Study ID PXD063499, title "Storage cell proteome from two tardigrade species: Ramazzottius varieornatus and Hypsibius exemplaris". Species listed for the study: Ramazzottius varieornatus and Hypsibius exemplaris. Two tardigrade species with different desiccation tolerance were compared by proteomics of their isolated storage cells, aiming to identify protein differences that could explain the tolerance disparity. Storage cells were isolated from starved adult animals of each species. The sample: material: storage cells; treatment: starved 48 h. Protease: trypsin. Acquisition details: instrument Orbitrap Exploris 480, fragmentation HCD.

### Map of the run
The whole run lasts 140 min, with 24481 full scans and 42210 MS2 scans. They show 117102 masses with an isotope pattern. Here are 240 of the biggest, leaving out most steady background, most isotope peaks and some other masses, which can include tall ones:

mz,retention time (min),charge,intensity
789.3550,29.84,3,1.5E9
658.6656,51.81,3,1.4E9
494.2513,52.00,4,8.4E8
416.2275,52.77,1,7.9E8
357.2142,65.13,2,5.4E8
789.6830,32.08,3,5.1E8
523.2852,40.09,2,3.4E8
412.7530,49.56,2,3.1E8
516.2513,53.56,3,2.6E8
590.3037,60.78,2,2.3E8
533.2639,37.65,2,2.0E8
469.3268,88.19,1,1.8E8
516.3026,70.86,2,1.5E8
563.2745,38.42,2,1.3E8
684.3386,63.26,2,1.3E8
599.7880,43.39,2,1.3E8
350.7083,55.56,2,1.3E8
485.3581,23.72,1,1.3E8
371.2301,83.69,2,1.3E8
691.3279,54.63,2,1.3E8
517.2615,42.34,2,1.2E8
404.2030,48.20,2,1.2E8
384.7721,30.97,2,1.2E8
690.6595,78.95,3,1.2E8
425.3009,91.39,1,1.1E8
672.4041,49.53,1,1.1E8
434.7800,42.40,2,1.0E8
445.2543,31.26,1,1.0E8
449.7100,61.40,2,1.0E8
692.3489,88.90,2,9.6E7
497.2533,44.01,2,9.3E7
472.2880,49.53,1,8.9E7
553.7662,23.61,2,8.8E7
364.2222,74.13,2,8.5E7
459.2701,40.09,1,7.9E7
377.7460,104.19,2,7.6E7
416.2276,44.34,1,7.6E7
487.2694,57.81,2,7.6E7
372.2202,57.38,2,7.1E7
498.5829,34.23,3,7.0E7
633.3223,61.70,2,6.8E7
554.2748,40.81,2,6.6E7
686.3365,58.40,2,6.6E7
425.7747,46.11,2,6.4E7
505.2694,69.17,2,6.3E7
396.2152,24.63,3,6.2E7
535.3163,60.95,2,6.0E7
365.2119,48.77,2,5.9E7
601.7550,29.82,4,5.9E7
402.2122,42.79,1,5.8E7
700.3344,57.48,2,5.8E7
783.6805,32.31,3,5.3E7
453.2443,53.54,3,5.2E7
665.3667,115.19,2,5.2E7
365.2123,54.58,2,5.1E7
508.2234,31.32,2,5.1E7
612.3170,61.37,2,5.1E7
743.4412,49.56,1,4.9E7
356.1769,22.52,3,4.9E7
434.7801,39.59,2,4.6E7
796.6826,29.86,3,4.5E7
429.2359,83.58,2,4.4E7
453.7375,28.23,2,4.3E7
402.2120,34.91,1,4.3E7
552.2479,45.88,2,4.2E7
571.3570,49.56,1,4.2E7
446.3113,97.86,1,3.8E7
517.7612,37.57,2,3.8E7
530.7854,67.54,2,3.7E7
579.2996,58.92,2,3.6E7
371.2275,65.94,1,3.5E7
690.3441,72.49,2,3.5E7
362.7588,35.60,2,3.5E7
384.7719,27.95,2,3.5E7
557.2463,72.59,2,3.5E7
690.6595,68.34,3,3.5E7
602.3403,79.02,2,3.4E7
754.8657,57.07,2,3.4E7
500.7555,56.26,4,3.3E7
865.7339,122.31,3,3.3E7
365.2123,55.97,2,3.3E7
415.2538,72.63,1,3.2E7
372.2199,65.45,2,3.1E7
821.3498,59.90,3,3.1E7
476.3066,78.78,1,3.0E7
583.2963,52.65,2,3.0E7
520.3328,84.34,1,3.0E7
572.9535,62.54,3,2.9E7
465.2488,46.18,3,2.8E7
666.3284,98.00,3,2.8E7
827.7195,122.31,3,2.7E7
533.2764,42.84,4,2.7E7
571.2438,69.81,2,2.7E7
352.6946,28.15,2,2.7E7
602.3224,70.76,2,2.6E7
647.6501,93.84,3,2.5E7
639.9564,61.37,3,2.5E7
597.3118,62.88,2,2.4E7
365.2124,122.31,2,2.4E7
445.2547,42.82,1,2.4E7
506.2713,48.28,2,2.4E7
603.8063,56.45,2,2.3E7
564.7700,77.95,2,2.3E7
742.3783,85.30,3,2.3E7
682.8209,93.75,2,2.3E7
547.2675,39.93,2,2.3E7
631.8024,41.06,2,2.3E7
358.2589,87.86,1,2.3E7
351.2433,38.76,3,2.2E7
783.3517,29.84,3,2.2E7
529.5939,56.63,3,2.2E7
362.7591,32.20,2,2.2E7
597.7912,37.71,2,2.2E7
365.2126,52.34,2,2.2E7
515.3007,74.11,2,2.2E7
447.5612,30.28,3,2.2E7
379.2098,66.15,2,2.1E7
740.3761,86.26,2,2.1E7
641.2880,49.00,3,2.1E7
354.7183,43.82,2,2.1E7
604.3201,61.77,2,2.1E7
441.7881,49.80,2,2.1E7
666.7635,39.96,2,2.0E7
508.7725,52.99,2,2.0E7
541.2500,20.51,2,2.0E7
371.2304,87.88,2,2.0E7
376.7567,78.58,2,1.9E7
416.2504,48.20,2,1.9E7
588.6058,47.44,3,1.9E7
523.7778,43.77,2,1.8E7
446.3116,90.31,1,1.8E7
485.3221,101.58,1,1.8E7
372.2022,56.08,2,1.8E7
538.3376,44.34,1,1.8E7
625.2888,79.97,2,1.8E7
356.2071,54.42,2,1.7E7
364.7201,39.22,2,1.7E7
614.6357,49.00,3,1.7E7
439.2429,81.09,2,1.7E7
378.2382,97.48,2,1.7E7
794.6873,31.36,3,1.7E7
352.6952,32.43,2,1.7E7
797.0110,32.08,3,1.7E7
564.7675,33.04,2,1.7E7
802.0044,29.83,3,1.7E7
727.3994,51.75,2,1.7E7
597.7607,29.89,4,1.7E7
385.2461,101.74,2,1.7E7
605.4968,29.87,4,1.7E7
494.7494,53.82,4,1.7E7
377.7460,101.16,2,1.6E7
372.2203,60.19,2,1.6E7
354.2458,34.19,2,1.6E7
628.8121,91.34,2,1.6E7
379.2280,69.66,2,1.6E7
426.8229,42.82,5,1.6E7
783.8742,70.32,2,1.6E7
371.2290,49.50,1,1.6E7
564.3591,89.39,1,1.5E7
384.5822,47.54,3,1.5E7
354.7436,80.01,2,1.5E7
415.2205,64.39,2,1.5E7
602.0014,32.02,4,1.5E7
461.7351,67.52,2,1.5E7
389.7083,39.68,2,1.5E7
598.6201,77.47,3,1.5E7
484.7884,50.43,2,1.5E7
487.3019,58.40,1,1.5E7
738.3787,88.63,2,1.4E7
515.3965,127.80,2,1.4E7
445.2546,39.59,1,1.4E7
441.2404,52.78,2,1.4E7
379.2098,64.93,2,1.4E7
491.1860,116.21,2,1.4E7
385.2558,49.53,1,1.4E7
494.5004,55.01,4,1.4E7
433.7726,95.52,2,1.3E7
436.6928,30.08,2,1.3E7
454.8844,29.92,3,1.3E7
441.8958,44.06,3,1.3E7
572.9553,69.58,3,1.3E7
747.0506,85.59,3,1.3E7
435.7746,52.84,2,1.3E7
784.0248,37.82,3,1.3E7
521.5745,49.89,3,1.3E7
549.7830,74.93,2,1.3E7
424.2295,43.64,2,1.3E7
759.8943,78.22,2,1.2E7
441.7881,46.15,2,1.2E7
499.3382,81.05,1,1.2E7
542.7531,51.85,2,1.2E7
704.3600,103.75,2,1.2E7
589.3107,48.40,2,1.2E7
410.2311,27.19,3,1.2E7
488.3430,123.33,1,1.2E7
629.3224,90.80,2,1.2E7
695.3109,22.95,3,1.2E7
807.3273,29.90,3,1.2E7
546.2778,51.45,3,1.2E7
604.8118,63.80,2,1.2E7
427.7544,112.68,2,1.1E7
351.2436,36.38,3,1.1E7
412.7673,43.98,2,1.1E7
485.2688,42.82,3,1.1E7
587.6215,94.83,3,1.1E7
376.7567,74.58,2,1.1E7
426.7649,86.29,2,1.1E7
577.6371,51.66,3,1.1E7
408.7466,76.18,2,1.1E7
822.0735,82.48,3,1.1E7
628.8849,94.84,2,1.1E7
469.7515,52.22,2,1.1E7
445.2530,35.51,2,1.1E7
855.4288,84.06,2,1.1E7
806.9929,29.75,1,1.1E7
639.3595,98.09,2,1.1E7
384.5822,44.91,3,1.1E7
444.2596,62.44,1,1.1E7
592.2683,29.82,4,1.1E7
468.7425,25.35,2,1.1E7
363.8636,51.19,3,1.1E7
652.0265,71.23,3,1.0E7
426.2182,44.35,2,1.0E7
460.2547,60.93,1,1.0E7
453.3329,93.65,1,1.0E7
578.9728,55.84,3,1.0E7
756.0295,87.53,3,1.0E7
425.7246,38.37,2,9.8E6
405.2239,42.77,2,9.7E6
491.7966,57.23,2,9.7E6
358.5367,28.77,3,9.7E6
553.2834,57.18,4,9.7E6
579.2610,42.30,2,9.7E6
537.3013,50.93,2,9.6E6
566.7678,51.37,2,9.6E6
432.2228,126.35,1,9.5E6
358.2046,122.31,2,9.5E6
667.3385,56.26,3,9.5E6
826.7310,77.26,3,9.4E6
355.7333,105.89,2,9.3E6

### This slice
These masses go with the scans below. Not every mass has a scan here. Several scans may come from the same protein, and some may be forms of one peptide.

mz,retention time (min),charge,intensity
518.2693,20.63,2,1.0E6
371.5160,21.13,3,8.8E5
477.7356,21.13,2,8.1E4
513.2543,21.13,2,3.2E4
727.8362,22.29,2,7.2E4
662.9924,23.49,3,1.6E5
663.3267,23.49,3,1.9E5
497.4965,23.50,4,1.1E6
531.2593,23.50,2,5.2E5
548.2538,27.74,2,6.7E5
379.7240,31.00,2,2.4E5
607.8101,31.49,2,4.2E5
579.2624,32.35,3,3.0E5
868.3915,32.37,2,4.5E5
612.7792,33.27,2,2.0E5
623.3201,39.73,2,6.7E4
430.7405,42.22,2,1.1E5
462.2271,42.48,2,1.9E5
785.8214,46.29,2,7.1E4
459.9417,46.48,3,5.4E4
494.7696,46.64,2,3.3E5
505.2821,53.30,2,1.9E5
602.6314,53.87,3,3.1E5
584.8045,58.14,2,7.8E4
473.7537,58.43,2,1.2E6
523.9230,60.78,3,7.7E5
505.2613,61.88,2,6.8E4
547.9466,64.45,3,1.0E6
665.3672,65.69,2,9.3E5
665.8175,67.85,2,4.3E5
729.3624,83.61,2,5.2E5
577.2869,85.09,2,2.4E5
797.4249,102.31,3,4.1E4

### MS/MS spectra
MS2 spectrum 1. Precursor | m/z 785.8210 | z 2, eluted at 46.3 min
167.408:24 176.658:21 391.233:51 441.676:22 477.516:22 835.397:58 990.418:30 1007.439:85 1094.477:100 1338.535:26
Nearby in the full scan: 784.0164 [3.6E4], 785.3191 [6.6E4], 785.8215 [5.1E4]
Assigned peaks: 1094.477 (y11), 1007.439 (y10), 835.397 (y8), 391.233 (y3), 990.418 (y10-NH3), 1338.535 (y13)
Putative IDs:
  SGSDESGDGSEGNPFK selected as M+1 | 90%
From: Asparagine--tRNA ligase, cytoplasmic (BV898_07594, A0A1W0WT89)

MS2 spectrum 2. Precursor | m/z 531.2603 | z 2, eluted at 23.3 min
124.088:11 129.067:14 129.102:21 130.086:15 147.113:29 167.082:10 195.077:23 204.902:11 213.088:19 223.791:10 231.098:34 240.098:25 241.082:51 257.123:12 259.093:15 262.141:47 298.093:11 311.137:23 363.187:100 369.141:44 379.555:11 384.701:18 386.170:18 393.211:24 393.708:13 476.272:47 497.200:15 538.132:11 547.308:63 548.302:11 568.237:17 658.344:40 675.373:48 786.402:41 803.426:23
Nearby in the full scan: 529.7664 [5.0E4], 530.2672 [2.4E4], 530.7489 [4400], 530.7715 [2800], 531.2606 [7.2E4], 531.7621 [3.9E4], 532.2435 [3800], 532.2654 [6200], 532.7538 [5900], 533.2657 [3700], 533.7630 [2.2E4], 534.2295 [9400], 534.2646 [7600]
Assigned peaks: 363.187 (y3), 547.308 (y5), 241.082 (b2-H2O), 675.373 (y6), 476.272 (y4), 262.141 (y2), 369.141 (b3-H2O), 786.402 (y7-NH3), 658.344 (y6-NH3), 231.098 (a2), 147.113 (y1), 393.211 (y7-H2O 2+), 803.426 (y7), 129.102 (y1-H2O), 386.170 (internal EQQ), 568.237 (b5-H2O), 497.200 (b4-H2O), 130.086 (y1-NH3), 259.093 (b2), 393.708 (y7-NH3 2+), 257.123 (internal QQ)
Putative IDs:
  EEQQALTDK | 99%
From: Small ribosomal subunit protein uS2 (BV898_16183, A0A9X6RLK2)

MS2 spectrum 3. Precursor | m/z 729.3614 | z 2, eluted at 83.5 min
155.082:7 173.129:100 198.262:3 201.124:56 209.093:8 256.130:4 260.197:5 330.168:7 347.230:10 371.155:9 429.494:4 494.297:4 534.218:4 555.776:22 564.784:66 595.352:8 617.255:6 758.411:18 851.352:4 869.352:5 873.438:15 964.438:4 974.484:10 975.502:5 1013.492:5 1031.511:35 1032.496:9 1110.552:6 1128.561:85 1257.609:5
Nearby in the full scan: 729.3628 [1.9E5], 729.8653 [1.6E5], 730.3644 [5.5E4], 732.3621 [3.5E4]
Assigned peaks: 173.129 (a2), 1128.561 (y10), 564.784 (y10 2+), 201.124 (b2), 1031.511 (y9), 555.776 (y10-H2O 2+), 758.411 (y6), 873.438 (y7), 347.230 (y3), 974.484 (y8), 371.155 (internal PGTD), 595.352 (y5), 330.168 (b3), 155.082 (internal PG), 1110.552 (y10-H2O), 1257.609 (y11), 260.197 (y2), 1013.492 (y9-H2O), 964.438 (b9), 534.218 (internal PGTDY), 256.130 (internal PGT), 494.297 (y4)
Putative IDs:
  SLEPGTDYTFSIK | 99%
From: Fibronectin type-III domain-containing protein (BV898_06985, A0A1W0WUQ3)

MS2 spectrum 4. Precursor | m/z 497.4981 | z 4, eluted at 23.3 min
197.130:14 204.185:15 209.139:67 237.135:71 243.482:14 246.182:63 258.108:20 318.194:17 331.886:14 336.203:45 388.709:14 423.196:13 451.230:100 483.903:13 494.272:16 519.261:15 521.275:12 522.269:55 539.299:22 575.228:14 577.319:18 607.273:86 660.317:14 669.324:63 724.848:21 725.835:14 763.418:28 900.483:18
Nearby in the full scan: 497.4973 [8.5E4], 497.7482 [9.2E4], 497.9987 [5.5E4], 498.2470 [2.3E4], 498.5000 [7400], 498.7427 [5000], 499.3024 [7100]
Assigned peaks: 451.230 (b4), 237.135 (b2), 209.139 (a2), 669.324 (y12 2+), 246.182 (y2), 522.269 (b5), 336.203 (b3), 763.418 (y7), 724.848 (y13-NH3 2+), 900.483 (y8), 577.319 (y5), 318.194 (b3-H2O), 494.272 (a5), 660.317 (y12-H2O 2+)
Putative IDs:
  HVVDAQGNEHHSVTTEVK | 99%
From: Uncharacterized protein (RvY_17964-1, A0A1D1W425, Ramazzottius varieornatus)

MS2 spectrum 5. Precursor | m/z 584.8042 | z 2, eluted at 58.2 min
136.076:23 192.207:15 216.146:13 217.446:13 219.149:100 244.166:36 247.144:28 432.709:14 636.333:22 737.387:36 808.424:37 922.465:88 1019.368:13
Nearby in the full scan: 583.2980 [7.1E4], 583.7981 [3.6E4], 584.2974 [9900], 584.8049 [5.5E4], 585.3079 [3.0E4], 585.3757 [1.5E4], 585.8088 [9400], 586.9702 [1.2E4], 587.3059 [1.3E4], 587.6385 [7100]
Assigned peaks: 219.149 (a2), 922.465 (y9), 808.424 (y8), 244.166 (y2), 737.387 (y7), 247.144 (b2), 636.333 (y6)
Putative IDs:
  VFNATFSSAPK | 99%
From: Transmembrane protein 214 (BV898_02449, A0A1W0X883)

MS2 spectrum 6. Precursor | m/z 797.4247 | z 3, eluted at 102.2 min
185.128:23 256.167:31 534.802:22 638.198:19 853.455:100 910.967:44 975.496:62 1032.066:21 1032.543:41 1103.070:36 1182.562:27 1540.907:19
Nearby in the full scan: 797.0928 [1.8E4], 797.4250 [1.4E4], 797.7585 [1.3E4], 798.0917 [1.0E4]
Assigned peaks: 853.455 (y15 2+), 975.496 (y17 2+), 910.967 (y16 2+), 1103.070 (y20 2+), 256.167 (b3), 185.128 (b2)
Putative IDs:
  AIAAIEDPAEVFVISSRPYGQR selected as M+1 | 60%
From: Small ribosomal subunit protein uS2 (BV898_16183, A0A9X6RLK2), if the peptide is right

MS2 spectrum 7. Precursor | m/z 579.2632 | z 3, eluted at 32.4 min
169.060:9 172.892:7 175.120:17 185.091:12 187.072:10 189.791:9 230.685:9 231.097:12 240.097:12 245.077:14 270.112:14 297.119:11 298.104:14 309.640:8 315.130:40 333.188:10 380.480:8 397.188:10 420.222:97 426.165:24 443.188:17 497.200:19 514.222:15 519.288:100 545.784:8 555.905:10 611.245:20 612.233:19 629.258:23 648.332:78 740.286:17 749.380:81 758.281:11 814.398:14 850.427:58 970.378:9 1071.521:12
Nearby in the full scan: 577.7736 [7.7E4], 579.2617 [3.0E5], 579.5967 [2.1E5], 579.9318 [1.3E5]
Assigned peaks: 519.288 (y5), 420.222 (y4), 749.380 (y7), 648.332 (y6), 850.427 (y8), 315.130 (b3), 426.165 (b4-NH3), 629.258 (b6), 611.245 (b6-H2O), 497.200 (b5-NH3), 612.233 (b6-NH3), 740.286 (b7-H2O), 175.120 (y1), 443.188 (b4), 514.222 (b5), 245.077 (internal DE), 298.104 (b3-NH3), 231.097 (internal TE), 297.119 (b3-H2O), 333.188 (y3), 187.072 (internal GE), 970.378 (b9-NH3), 169.060 (b2-NH3)
Putative IDs:
  QGEQADEQTTEVSSAR | 99%
From: Fibronectin type-III domain-containing protein (BV898_06985, A0A1W0WUQ3)

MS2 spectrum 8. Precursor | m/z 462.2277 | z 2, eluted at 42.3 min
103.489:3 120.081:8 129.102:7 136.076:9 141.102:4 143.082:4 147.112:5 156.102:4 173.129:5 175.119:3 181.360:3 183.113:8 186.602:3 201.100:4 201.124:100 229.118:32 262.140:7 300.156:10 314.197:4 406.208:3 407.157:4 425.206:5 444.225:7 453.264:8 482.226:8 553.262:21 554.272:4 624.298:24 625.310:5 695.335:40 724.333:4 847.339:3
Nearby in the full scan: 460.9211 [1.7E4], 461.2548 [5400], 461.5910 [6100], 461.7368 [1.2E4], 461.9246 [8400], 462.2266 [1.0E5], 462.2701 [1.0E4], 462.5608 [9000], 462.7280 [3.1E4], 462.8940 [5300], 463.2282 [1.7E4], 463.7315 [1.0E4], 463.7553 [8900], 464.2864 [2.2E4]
Assigned peaks: 201.124 (a2), 695.335 (y7), 229.118 (b2), 624.298 (y6), 553.262 (y5), 300.156 (b3), 136.076 (immonium Y), 482.226 (y4), 262.140 (y2), 129.102 (y1-H2O), 147.112 (y1), 425.206 (y3), 143.082 (internal AA), 407.157 (internal AGYD)
Putative IDs:
  DLAAAGYDK | 99%
From: Uncharacterized protein (BV898_03091, A0A1W0X6C5)

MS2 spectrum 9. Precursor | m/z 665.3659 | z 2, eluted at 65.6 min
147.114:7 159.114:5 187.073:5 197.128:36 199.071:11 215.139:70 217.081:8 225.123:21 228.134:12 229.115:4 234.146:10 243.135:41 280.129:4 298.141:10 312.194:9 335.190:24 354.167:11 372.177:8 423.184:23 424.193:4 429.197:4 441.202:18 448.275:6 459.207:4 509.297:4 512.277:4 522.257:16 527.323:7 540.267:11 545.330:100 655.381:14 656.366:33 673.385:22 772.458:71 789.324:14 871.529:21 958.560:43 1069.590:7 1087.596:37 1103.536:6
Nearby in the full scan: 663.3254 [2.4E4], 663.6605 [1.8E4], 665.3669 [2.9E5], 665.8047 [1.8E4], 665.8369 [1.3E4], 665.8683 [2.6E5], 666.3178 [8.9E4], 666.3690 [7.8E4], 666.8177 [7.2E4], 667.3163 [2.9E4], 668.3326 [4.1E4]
Assigned peaks: 545.330 (y5), 772.458 (y7), 215.139 (a2), 958.560 (y9), 243.135 (b2), 1087.596 (y10), 656.366 (prec-H2O 2+), 335.190 (y3), 673.385 (y6), 225.123 (b2-H2O), 871.529 (y8), 441.202 (b4-H2O), 655.381 (y6-H2O), 228.134 (internal VQ), 540.267 (b5-H2O), 354.167 (b3-H2O), 199.071 (internal ES-H2O), 234.146 (y2), 312.194 (internal PIT), 217.081 (internal ES), 372.177 (b3), 1069.590 (y10-H2O), 147.114 (y1), 527.323 (y5-H2O), 448.275 (y4), 459.207 (b4)
Putative IDs:
  ELESVVQPITSK | 99%
From: Endoplasmic reticulum chaperone BIP (RvY_10061-1, A0A1D1VBI0, Ramazzottius varieornatus)

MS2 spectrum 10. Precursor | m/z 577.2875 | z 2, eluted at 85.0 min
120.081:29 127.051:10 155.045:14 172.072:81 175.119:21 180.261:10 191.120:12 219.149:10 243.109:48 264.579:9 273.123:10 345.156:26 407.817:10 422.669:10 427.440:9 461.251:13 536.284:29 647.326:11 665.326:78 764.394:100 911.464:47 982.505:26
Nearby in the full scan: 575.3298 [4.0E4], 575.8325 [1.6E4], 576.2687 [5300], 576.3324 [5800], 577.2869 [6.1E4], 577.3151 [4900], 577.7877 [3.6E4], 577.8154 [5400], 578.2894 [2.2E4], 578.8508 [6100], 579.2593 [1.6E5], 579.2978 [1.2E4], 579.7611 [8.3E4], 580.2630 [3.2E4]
Assigned peaks: 764.394 (y6), 172.072 (b2), 665.326 (y5), 243.109 (b3), 911.464 (y7), 536.284 (y4), 120.081 (immonium F), 982.505 (y8), 175.119 (y1), 155.045 (b2-NH3), 273.123 (y2-NH3)
Putative IDs:
  GNAFVEFVDR | 99%
From: Eukaryotic translation initiation factor 4H (BV898_08463, A0A1W0WQR9)

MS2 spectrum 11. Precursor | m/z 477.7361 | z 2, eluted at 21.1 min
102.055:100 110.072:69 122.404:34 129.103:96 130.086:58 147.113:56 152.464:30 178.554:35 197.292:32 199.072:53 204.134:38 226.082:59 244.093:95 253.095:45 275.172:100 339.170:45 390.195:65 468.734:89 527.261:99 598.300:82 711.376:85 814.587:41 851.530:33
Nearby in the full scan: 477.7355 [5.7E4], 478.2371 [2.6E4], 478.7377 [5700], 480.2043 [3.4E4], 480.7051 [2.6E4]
Assigned peaks: 102.055 (a1), 275.172 (y3), 527.261 (y5), 129.103 (y1-H2O), 244.093 (b2), 468.734 (prec-H2O 2+), 711.376 (y7), 598.300 (y6), 110.072 (immonium H), 390.195 (y4), 226.082 (b2-H2O), 130.086 (y1-NH3), 147.113 (y1), 339.170 (b3-H2O), 253.095 (internal HD), 204.134 (y2)
Putative IDs:
  ENLAHDAGK | 99%
From: Uncharacterized protein (BV898_03091, A0A1W0X6C5)

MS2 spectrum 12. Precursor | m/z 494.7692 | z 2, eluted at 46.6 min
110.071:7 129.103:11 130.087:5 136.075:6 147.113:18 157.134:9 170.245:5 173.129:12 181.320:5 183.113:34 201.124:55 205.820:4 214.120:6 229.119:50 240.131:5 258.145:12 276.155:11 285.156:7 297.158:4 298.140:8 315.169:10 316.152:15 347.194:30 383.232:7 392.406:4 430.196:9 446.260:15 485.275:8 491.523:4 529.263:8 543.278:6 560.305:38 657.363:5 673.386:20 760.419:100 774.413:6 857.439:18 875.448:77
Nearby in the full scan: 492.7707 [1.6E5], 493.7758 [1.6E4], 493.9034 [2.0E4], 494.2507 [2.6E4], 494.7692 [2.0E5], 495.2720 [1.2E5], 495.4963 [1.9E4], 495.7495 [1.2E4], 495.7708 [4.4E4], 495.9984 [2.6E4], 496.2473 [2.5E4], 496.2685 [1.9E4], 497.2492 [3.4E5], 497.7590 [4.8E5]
Assigned peaks: 760.419 (y7), 875.448 (y8), 201.124 (a2), 229.119 (b2), 560.305 (y5), 347.194 (y3), 673.386 (y6), 147.113 (y1), 857.439 (y8-H2O), 446.260 (y4), 316.152 (b3), 258.145 (y2-H2O), 129.103 (y1-H2O), 276.155 (y2), 315.169 (internal SLN), 430.196 (internal DSLN), 298.140 (b3-H2O), 285.156 (internal NVA), 543.278 (b5), 214.120 (internal NV), 130.087 (y1-NH3), 297.158 (internal SLN-H2O)
Putative IDs:
  LDSLNVAEK | 99%
From: Eukaryotic translation initiation factor 4H (BV898_08463, A0A1W0WQR9)

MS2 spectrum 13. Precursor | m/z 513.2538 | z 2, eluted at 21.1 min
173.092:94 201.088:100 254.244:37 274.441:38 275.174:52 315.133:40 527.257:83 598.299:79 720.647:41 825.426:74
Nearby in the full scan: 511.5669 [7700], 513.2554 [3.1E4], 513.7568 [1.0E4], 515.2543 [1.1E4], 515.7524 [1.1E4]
Against scan 11, the neutral mass is about 71.04 Da heavier. The two peak together, so the shorter may have broken off the longer in the ion source. Shared peaks include that scan's y3, y5 and y6. Shifted by that mass: scan 11's b2 to 315.133 (b3 here).
Assigned peaks: 201.088 (b2), 173.092 (a2), 527.257 (y5), 598.299 (y6), 825.426 (y8), 275.174 (y3), 315.133 (b3)
Putative IDs:
  AENLAHDAGK | 99%
From: Uncharacterized protein (BV898_03091, A0A1W0X6C5)

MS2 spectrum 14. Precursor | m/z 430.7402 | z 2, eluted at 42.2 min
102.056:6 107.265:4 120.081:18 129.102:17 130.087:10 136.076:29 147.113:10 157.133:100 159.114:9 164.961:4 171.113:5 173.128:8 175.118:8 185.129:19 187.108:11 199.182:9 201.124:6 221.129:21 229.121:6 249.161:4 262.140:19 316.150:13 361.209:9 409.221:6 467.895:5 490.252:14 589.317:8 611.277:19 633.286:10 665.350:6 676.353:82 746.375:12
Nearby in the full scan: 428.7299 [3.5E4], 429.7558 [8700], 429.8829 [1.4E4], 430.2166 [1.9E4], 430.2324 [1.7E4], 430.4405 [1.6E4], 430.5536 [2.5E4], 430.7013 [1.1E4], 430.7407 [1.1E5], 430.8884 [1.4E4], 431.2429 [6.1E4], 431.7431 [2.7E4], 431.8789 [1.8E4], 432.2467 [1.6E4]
Assigned peaks: 157.133 (a2), 676.353 (y6), 185.129 (b2), 262.140 (y2), 129.102 (y1-H2O), 490.252 (y4), 316.150 (internal SVE), 187.108 (internal SV), 147.113 (y1), 130.087 (y1-NH3), 159.114 (internal SV-CO), 361.209 (y3), 173.128 (internal LS-CO), 589.317 (y5), 102.056 (immonium E), 201.124 (internal LS), 229.121 (internal VE)
Putative IDs:
  ALSVEVDK | 98%
From: Transmembrane protein 214 (BV898_02449, A0A1W0X883)

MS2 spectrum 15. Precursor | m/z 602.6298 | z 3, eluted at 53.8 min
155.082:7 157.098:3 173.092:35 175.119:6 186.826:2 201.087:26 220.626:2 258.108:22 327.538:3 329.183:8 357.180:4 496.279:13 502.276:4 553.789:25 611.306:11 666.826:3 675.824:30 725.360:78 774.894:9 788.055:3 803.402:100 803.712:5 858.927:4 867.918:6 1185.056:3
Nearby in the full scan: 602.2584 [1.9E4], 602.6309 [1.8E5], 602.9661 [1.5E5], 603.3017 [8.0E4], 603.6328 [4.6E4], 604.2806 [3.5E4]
Assigned peaks: 803.402 (y14 2+), 725.360 (y12 2+), 173.092 (a2), 675.824 (y11 2+), 201.087 (b2), 553.789 (y9 2+), 258.108 (b3), 496.279 (y8 2+), 611.306 (y10 2+), 774.894 (y13 2+), 329.183 (a4), 867.918 (y15 2+), 175.119 (y1), 502.276 (y4), 357.180 (b4), 858.927 (y15-H2O 2+), 666.826 (y11-H2O 2+), 157.098 (internal GV)
Putative IDs:
  AEGVVEDDRSFVQQAR | 99%
From: Uncharacterized protein (BV898_03091, A0A1W0X6C5)

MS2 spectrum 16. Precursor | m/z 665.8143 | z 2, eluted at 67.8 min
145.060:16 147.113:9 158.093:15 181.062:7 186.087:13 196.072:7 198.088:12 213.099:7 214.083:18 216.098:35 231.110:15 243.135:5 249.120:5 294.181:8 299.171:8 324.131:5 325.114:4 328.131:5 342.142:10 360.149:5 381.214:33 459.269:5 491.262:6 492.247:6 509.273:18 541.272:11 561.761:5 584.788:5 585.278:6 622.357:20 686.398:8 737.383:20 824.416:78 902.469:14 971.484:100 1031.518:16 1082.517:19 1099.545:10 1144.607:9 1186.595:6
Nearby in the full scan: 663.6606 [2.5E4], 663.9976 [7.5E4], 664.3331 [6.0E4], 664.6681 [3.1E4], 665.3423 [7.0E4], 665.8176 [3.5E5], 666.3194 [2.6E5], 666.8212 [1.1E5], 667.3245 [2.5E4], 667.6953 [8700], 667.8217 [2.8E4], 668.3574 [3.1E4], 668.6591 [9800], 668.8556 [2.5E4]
Assigned peaks: 971.484 (y8), 824.416 (y7), 216.098 (internal SQ), 381.214 (y3), 737.383 (y6), 622.357 (y5), 1082.517 (y9-NH3), 214.083 (b3-H2O), 509.273 (y4), 145.060 (b2), 198.088 (internal SQ-H2O), 541.272 (y9-H2O 2+), 1099.545 (y9), 342.142 (b4-H2O), 147.113 (y1), 294.181 (y2), 491.262 (y4-H2O), 585.278 (y10-NH3 2+), 492.247 (y4-NH3), 360.149 (b4), 584.788 (y10-H2O 2+)
Putative IDs:
  GSSQFSDIQSFK | 90%
From: Fibronectin type-III domain-containing protein (BV898_06985, A0A1W0WUQ3)

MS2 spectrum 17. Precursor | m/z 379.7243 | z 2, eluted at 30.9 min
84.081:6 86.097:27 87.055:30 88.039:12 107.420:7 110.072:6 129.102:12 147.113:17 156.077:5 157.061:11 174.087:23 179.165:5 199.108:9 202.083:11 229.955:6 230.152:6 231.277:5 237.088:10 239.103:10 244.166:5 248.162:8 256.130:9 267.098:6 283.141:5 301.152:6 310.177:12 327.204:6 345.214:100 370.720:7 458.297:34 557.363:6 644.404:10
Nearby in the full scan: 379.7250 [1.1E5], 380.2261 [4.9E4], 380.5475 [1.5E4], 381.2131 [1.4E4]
Assigned peaks: 345.214 (y3), 458.297 (y4), 87.055 (a1), 86.097 (immonium L/I), 174.087 (a2), 147.113 (y1), 129.102 (y1-H2O), 202.083 (b2), 644.404 (y6), 199.108 (internal PT), 248.162 (y2), 370.720 (prec-H2O 2+), 557.363 (y5), 301.152 (b3), 84.081 (immonium K-NH3), 327.204 (y3-H2O), 230.152 (y2-H2O), 283.141 (b3-H2O)
Putative IDs:
  NSVIPTK | 99%
From: Endoplasmic reticulum chaperone BIP (RvY_10061-1, A0A1D1VBI0, Ramazzottius varieornatus)

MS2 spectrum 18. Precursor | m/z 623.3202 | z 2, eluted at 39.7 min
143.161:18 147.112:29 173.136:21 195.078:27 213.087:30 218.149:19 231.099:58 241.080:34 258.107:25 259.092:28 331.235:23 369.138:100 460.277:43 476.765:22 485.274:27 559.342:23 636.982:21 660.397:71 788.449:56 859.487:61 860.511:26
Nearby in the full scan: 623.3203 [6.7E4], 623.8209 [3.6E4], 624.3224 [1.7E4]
Assigned peaks: 369.138 (b3-H2O), 660.397 (y6), 859.487 (y8), 231.099 (a2), 788.449 (y7), 460.277 (y4), 241.080 (b2-H2O), 147.112 (y1), 259.092 (b2), 485.274 (y9-H2O 2+), 258.107 (internal EQ), 559.342 (y5), 331.235 (y3), 218.149 (y2)
Putative IDs:
  EEQAQTVELAK | 99%
From: Transmembrane protein 214 (BV898_02449, A0A1W0X883)

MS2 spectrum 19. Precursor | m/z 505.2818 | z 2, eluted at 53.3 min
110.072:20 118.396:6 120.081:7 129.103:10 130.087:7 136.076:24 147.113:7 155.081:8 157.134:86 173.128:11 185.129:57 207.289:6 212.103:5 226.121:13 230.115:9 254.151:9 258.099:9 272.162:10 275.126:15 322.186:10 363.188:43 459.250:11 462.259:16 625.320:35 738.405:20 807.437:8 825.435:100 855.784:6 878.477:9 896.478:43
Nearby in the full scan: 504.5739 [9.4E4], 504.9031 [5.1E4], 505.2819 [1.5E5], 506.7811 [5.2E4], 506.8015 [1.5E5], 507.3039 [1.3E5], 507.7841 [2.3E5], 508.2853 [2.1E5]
Assigned peaks: 825.435 (y7), 157.134 (a2), 185.129 (b2), 363.188 (y3), 896.478 (y8), 625.320 (y5), 136.076 (immonium Y), 738.405 (y6), 462.259 (y4), 272.162 (b3), 129.103 (y1-H2O), 254.151 (b3-H2O), 807.437 (y7-H2O), 147.113 (y1), 130.087 (y1-NH3)
Putative IDs:
  LASLYVSEK | 99%
From: Asparagine--tRNA ligase, cytoplasmic (BV898_07594, A0A1W0WT89)

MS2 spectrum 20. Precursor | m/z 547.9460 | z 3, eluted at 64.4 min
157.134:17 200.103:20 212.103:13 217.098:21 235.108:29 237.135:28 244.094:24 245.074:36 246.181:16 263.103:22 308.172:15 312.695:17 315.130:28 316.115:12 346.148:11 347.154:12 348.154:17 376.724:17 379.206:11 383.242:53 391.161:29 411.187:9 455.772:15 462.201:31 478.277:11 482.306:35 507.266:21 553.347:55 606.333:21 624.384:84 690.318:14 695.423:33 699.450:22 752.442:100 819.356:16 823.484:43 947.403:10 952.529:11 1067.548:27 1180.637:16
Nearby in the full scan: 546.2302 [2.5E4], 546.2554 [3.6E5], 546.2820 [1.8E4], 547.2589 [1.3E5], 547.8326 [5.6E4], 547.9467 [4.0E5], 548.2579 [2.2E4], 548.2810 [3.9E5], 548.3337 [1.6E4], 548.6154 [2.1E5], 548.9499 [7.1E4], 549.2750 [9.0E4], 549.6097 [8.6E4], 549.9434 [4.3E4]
Assigned peaks: 752.442 (y8), 624.384 (y6), 553.347 (y5), 383.242 (y3), 823.484 (y9), 482.306 (y4), 695.423 (y7), 462.201 (b4), 235.108 (a2), 391.161 (b3), 237.135 (internal VH), 315.130 (internal DQA), 1067.548 (y11), 244.094 (internal DQ), 263.103 (b2), 200.103 (internal QA), 312.695 (y6 2+), 376.724 (y8 2+), 819.356 (b7), 246.181 (y2), 1180.637 (y12), 308.172 (internal AVH), 690.318 (b6), 316.115 (internal DEA), 952.529 (y10), 379.206 (internal AAVH), 947.403 (b9)
Putative IDs:
  FDQALDEAGAAAVHVK | 99%
From: Uncharacterized protein (BV898_03091, A0A1W0X6C5)

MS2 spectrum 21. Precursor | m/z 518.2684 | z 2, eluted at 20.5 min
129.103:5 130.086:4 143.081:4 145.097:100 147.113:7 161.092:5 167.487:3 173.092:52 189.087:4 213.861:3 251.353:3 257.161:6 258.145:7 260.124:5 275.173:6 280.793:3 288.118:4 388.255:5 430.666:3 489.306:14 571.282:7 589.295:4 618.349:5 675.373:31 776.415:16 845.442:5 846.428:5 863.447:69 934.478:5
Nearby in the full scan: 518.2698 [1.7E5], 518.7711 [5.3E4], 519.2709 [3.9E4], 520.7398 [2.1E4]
Assigned peaks: 145.097 (a2), 863.447 (y8), 173.092 (b2), 675.373 (y6), 776.415 (y7), 489.306 (y4), 147.113 (y1), 258.145 (y2-NH3), 275.173 (y2), 257.161 (y2-H2O), 618.349 (y5), 161.092 (internal ST-CO), 934.478 (y9), 846.428 (y8-NH3), 129.103 (y1-H2O), 260.124 (b3), 845.442 (y8-H2O), 388.255 (y3), 130.086 (y1-NH3), 288.118 (internal TGE), 189.087 (internal ST)
Putative IDs:
  TASTGETLQK | 99%
From: Uncharacterized protein (BV898_15344, A0A9X6RK98)

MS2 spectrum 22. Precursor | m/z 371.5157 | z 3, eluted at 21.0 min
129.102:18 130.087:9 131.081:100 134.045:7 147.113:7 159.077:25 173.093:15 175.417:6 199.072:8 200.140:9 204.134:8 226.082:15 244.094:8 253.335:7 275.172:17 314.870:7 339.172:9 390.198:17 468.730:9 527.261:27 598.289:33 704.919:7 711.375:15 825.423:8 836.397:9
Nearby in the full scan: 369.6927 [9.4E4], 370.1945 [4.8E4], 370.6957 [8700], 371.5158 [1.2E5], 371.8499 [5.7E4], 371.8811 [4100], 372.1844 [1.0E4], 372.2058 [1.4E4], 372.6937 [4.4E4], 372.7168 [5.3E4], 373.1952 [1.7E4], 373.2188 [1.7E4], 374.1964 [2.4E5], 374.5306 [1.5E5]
Against scan 13, this peptide measures about 87.03 Da heavier. The two peak together, so the shorter may have broken off the longer in the ion source. Recurring here: that scan's y3, y5, y6 and y8.
Assigned peaks: 131.081 (a2), 598.289 (y6), 527.261 (y5), 159.077 (b2), 129.102 (y1-H2O), 275.172 (y3), 390.198 (y4), 226.082 (internal EN-H2O), 711.375 (y7), 468.730 (y9-H2O 2+), 130.087 (y1-NH3), 204.134 (y2), 244.094 (internal EN), 825.423 (y8), 147.113 (y1)
Putative IDs:
  SAENLAHDAGK | 99%
From: Uncharacterized protein (BV898_03091, A0A1W0X6C5)

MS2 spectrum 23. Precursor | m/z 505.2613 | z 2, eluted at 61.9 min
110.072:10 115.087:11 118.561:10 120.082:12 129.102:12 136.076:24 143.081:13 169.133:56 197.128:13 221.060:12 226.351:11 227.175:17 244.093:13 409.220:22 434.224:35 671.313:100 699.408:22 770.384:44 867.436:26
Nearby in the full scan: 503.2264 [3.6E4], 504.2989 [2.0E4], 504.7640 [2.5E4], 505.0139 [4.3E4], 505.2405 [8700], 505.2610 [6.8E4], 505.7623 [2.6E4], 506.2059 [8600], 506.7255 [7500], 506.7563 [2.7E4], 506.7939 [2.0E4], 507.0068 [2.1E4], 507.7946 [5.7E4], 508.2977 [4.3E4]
Assigned peaks: 671.313 (y5), 169.133 (internal PV-CO), 770.384 (y6), 434.224 (y7 2+), 867.436 (y7), 136.076 (immonium Y), 409.220 (y3), 197.128 (internal PV), 143.081 (b2), 120.082 (immonium F), 115.087 (a2)
Putative IDs:
  AAPVFDYAR | 80%
From: Transmembrane protein 214 (BV898_02449, A0A1W0X883), if the peptide is right

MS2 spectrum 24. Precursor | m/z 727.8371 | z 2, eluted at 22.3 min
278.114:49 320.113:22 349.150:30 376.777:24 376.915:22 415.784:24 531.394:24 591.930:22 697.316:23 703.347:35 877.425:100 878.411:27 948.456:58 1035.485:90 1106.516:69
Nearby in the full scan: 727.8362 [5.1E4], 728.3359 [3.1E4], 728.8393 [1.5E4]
Assigned peaks: 877.425 (y9), 1035.485 (y11), 1106.516 (y12), 948.456 (y10), 278.114 (b3), 703.347 (y7), 349.150 (b4)
Putative IDs:
  YGGAASASSGQSQAGR | 90%
From: Fibronectin type-III domain-containing protein (BV898_06985, A0A1W0WUQ3)

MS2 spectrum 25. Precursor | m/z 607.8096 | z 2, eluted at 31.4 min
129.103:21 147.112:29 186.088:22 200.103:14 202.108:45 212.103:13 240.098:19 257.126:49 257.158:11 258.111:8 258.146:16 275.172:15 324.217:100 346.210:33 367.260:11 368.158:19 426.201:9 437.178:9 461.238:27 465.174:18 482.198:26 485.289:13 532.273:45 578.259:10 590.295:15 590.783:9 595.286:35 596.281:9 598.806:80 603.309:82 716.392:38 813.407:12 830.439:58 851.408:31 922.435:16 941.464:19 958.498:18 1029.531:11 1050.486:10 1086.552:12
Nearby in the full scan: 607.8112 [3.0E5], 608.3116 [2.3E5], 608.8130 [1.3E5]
Assigned peaks: 603.309 (y6), 598.806 (prec-H2O 2+), 830.439 (y8), 257.126 (b3), 532.273 (y5), 716.392 (y7), 595.286 (b6-NH3), 346.210 (y3), 851.408 (b9-H2O), 147.112 (y1), 461.238 (y4), 482.198 (b5-NH3), 186.088 (b2), 129.103 (y1-H2O), 240.098 (b3-NH3), 941.464 (y9-NH3), 368.158 (b4-NH3), 958.498 (y9), 258.146 (y2-NH3), 922.435 (b10-H2O), 275.172 (y2), 200.103 (internal AQ), 1086.552 (y11), 813.407 (y8-NH3), 1029.531 (y10), 1050.486 (b11-H2O), 258.111 (internal AAD)
Putative IDs:
  QGAQNLAADAQK | 99%
From: Uncharacterized protein (BV898_03091, A0A1W0X6C5)

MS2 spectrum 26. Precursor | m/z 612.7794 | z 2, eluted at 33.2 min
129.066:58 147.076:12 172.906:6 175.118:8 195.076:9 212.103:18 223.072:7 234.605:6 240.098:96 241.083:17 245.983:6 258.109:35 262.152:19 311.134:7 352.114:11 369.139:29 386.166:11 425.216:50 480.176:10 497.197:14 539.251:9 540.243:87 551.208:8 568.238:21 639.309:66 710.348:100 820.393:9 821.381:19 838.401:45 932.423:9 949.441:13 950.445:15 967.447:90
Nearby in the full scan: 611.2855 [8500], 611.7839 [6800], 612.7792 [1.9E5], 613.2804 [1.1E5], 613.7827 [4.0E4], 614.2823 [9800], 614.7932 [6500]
Assigned peaks: 710.348 (y6), 240.098 (b2-H2O), 967.447 (y8), 540.243 (y4), 639.309 (y5), 425.216 (y3), 838.401 (y7), 258.109 (b2), 369.139 (b3-H2O), 568.238 (b5-H2O), 262.152 (y2), 821.381 (y7-NH3), 241.083 (b2-NH3), 950.445 (y8-H2O M+1), 497.197 (b4-H2O), 949.441 (y8-H2O), 386.166 (internal QEQ), 539.251 (y9-H2O 2+), 820.393 (y7-H2O), 175.118 (y1)
Putative IDs:
  EQEQAVDYSR | 99%
From: Fibronectin type-III domain-containing protein (BV898_06985, A0A1W0WUQ3)

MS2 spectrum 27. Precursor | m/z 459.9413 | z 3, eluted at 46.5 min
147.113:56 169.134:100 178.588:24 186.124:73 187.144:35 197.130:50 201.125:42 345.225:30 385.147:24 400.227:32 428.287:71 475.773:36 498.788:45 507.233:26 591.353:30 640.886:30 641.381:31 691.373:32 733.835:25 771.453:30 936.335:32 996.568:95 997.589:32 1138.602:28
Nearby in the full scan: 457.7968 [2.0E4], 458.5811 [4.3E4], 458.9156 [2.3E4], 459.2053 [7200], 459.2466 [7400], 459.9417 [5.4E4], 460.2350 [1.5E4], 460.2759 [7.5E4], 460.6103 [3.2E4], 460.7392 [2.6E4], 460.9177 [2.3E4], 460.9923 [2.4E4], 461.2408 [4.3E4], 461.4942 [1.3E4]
Assigned peaks: 169.134 (a2), 996.568 (y10), 186.124 (internal GK), 428.287 (y4), 147.113 (y1), 197.130 (b2), 498.788 (y10 2+), 475.773 (b10 2+), 691.373 (b8-NH3), 771.453 (y7), 591.353 (y12 2+), 640.886 (y13 2+)
Putative IDs:
  PVGKPGATLEPALK | 85%
From: Transmembrane protein 214 (BV898_02449, A0A1W0X883)

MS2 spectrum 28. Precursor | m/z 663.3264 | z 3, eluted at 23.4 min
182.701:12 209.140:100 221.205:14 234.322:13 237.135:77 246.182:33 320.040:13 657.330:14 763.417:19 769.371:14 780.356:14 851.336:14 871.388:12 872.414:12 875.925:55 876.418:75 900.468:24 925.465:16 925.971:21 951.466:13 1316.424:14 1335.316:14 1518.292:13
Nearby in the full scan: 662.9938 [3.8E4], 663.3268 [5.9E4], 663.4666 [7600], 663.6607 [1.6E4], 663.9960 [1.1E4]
Assigned peaks: 209.140 (a2), 237.135 (b2), 876.418 (y16 2+ M+1), 875.925 (y16 2+), 246.182 (y2), 900.468 (y8), 925.971 (y17 2+ M+1), 763.417 (y7), 925.465 (y17 2+), 871.388 (b16 2+)
Putative IDs:
  HVVDAQGNEHHSVTTEVK selected as M+1 | 90%
From: Uncharacterized protein (RvY_17964-1, A0A1D1W425, Ramazzottius varieornatus)

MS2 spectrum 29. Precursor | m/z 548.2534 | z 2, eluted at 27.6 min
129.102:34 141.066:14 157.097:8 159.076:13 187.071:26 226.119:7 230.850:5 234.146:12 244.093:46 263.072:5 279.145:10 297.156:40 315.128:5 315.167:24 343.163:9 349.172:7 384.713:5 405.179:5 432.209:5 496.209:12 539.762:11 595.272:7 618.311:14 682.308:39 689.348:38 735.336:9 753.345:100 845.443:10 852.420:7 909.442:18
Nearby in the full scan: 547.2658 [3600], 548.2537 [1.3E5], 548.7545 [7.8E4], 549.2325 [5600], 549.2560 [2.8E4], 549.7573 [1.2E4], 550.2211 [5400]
Assigned peaks: 753.345 (y7), 244.093 (b3), 682.308 (y6), 689.348 (y7-CH4SO), 129.102 (y1-H2O), 187.071 (b2), 315.167 (a4), 909.442 (y9), 618.311 (y6-CH4SO), 159.076 (a2), 496.209 (y4), 234.146 (y2), 845.443 (y9-CH4SO), 735.336 (y7-H2O), 343.163 (b4), 157.097 (internal GV), 595.272 (y5), 852.420 (y8), 349.172 (y3), 263.072 (internal M(ox)D), 432.209 (y4-CH4SO), 405.179 (internal ASVM(ox))
Putative IDs:
  ADGVASVM(ox)DSK | 99%
From: Uncharacterized protein (BV898_15344, A0A9X6RK98)

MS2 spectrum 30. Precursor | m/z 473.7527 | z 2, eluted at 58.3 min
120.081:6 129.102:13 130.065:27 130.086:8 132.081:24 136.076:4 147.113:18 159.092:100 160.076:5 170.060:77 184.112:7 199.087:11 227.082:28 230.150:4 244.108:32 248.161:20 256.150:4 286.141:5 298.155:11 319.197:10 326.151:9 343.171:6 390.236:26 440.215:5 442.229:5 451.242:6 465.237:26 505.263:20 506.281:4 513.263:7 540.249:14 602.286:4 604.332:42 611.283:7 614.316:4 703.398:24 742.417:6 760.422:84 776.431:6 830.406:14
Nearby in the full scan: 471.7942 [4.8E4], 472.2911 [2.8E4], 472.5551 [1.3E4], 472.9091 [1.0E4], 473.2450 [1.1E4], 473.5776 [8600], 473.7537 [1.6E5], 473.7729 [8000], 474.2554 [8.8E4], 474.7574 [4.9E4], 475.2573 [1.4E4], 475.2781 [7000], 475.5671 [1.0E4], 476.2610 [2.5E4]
Assigned peaks: 159.092 (immonium W), 760.422 (y8), 604.332 (y6), 244.108 (b2), 465.237 (prec-NH3 2+), 390.236 (y4), 703.398 (y7), 248.161 (y2), 505.263 (y5), 147.113 (y1), 129.102 (y1-H2O), 319.197 (y3), 130.086 (y1-NH3), 742.417 (y8-H2O), 286.141 (internal VDA), 230.150 (y2-H2O)
Putative IDs:
  WGVVDAATK | 99%
From: HMG box domain-containing protein (BV898_07072, A0A1W0WUD7)

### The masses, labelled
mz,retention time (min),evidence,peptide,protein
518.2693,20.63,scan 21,TASTGETLQK,Uncharacterized protein (A0A9X6RK98)
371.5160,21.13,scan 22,SAENLAHDAGK,Uncharacterized protein (A0A1W0X6C5)
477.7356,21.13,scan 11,ENLAHDAGK,Uncharacterized protein (A0A1W0X6C5)
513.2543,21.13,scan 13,AENLAHDAGK,Uncharacterized protein (A0A1W0X6C5)
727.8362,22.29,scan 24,YGGAASASSGQSQAGR,Fibronectin type-III domain-containing protein (A0A1W0WUQ3)
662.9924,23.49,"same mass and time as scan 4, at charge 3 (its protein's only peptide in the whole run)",HVVDAQGNEHHSVTTEVK,Uncharacterized protein (A0A1D1W425) (rests on one peptide)
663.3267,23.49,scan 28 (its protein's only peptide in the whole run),HVVDAQGNEHHSVTTEVK selected as M+1,Uncharacterized protein (A0A1D1W425) (rests on one peptide)
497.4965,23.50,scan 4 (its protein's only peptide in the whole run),HVVDAQGNEHHSVTTEVK,Uncharacterized protein (A0A1D1W425) (rests on one peptide)
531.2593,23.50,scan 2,EEQQALTDK,Small ribosomal subunit protein uS2 (A0A9X6RLK2)
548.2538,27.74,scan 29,ADGVASVM(ox)DSK,Uncharacterized protein (A0A9X6RK98)
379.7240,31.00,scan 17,NSVIPTK,Endoplasmic reticulum chaperone BIP (A0A1D1VBI0)
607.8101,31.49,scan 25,QGAQNLAADAQK,Uncharacterized protein (A0A1W0X6C5)
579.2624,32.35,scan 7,QGEQADEQTTEVSSAR,Fibronectin type-III domain-containing protein (A0A1W0WUQ3)
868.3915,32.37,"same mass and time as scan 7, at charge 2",QGEQADEQTTEVSSAR,Fibronectin type-III domain-containing protein (A0A1W0WUQ3)
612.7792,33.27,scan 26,EQEQAVDYSR,Fibronectin type-III domain-containing protein (A0A1W0WUQ3)
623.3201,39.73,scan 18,EEQAQTVELAK,Transmembrane protein 214 (A0A1W0X883)
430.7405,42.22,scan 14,ALSVEVDK,Transmembrane protein 214 (A0A1W0X883)
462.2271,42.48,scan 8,DLAAAGYDK,Uncharacterized protein (A0A1W0X6C5)
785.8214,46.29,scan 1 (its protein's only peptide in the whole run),SGSDESGDGSEGNPFK selected as M+1,"Asparagine--tRNA ligase, cytoplasmic (A0A1W0WT89) (rests on one peptide)"
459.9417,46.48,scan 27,PVGKPGATLEPALK,Transmembrane protein 214 (A0A1W0X883)
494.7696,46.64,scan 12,LDSLNVAEK,Eukaryotic translation initiation factor 4H (A0A1W0WQR9)
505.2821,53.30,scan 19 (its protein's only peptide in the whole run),LASLYVSEK,"Asparagine--tRNA ligase, cytoplasmic (A0A1W0WT89) (rests on one peptide)"
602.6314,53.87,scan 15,AEGVVEDDRSFVQQAR,Uncharacterized protein (A0A1W0X6C5)
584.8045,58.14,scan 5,VFNATFSSAPK,Transmembrane protein 214 (A0A1W0X883)
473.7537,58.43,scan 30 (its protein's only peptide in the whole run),WGVVDAATK,HMG box domain-containing protein (A0A1W0WUD7) (rests on one peptide)
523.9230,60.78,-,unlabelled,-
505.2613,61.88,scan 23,AAPVFDYAR (uncertain),"Transmembrane protein 214 (A0A1W0X883), if the peptide is right"
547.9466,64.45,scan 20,FDQALDEAGAAAVHVK,Uncharacterized protein (A0A1W0X6C5)
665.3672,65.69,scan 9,ELESVVQPITSK,Endoplasmic reticulum chaperone BIP (A0A1D1VBI0)
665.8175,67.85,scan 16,GSSQFSDIQSFK,Fibronectin type-III domain-containing protein (A0A1W0WUQ3)
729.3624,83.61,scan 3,SLEPGTDYTFSIK,Fibronectin type-III domain-containing protein (A0A1W0WUQ3)
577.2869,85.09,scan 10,GNAFVEFVDR,Eukaryotic translation initiation factor 4H (A0A1W0WQR9)
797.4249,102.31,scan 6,AIAAIEDPAEVFVISSRPYGQR selected as M+1 (uncertain),"Small ribosomal subunit protein uS2 (A0A9X6RLK2), if the peptide is right"

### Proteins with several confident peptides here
- Scans 1 and 19: 2 peptides of Asparagine--tRNA ligase, cytoplasmic (BV898_07594, A0A1W0WT89). These scans cover residues 9-33 of its 564 residues.
- Scans 3, 7, 16, 24 and 26: 5 peptides of Fibronectin type-III domain-containing protein (BV898_06985, A0A1W0WUQ3). These scans cover residues 80-95, 161-170, 225-240, 246-258 and 369-380 of its 713 residues.
- Scans 5, 14, 18 and 27: 4 peptides of Transmembrane protein 214 (BV898_02449, A0A1W0X883). These scans cover residues 120-133, 139-146, 200-210 and 488-498 of its 698 residues. Scan 23 may belong here too.
- Scans 8, 11, 13, 15, 20, 22 and 25: 7 peptides of Uncharacterized protein (BV898_03091, A0A1W0X6C5). These scans cover residues 7-22, 34-45, 75-85, 116-131 and 154-162 of its 180 residues.
- Scans 9 and 17: 2 peptides of Endoplasmic reticulum chaperone BIP (RvY_10061-1, A0A1D1VBI0, Ramazzottius varieornatus). These scans cover residues 444-450 and 626-637 of its 663 residues.
- Scans 10 and 12: 2 peptides of Eukaryotic translation initiation factor 4H (BV898_08463, A0A1W0WQR9). These scans cover residues 84-93 and 350-358 of its 358 residues.
- Scans 21 and 29: 2 peptides of Uncharacterized protein (BV898_15344, A0A9X6RK98). These scans cover residues 46-66 of its 184 residues.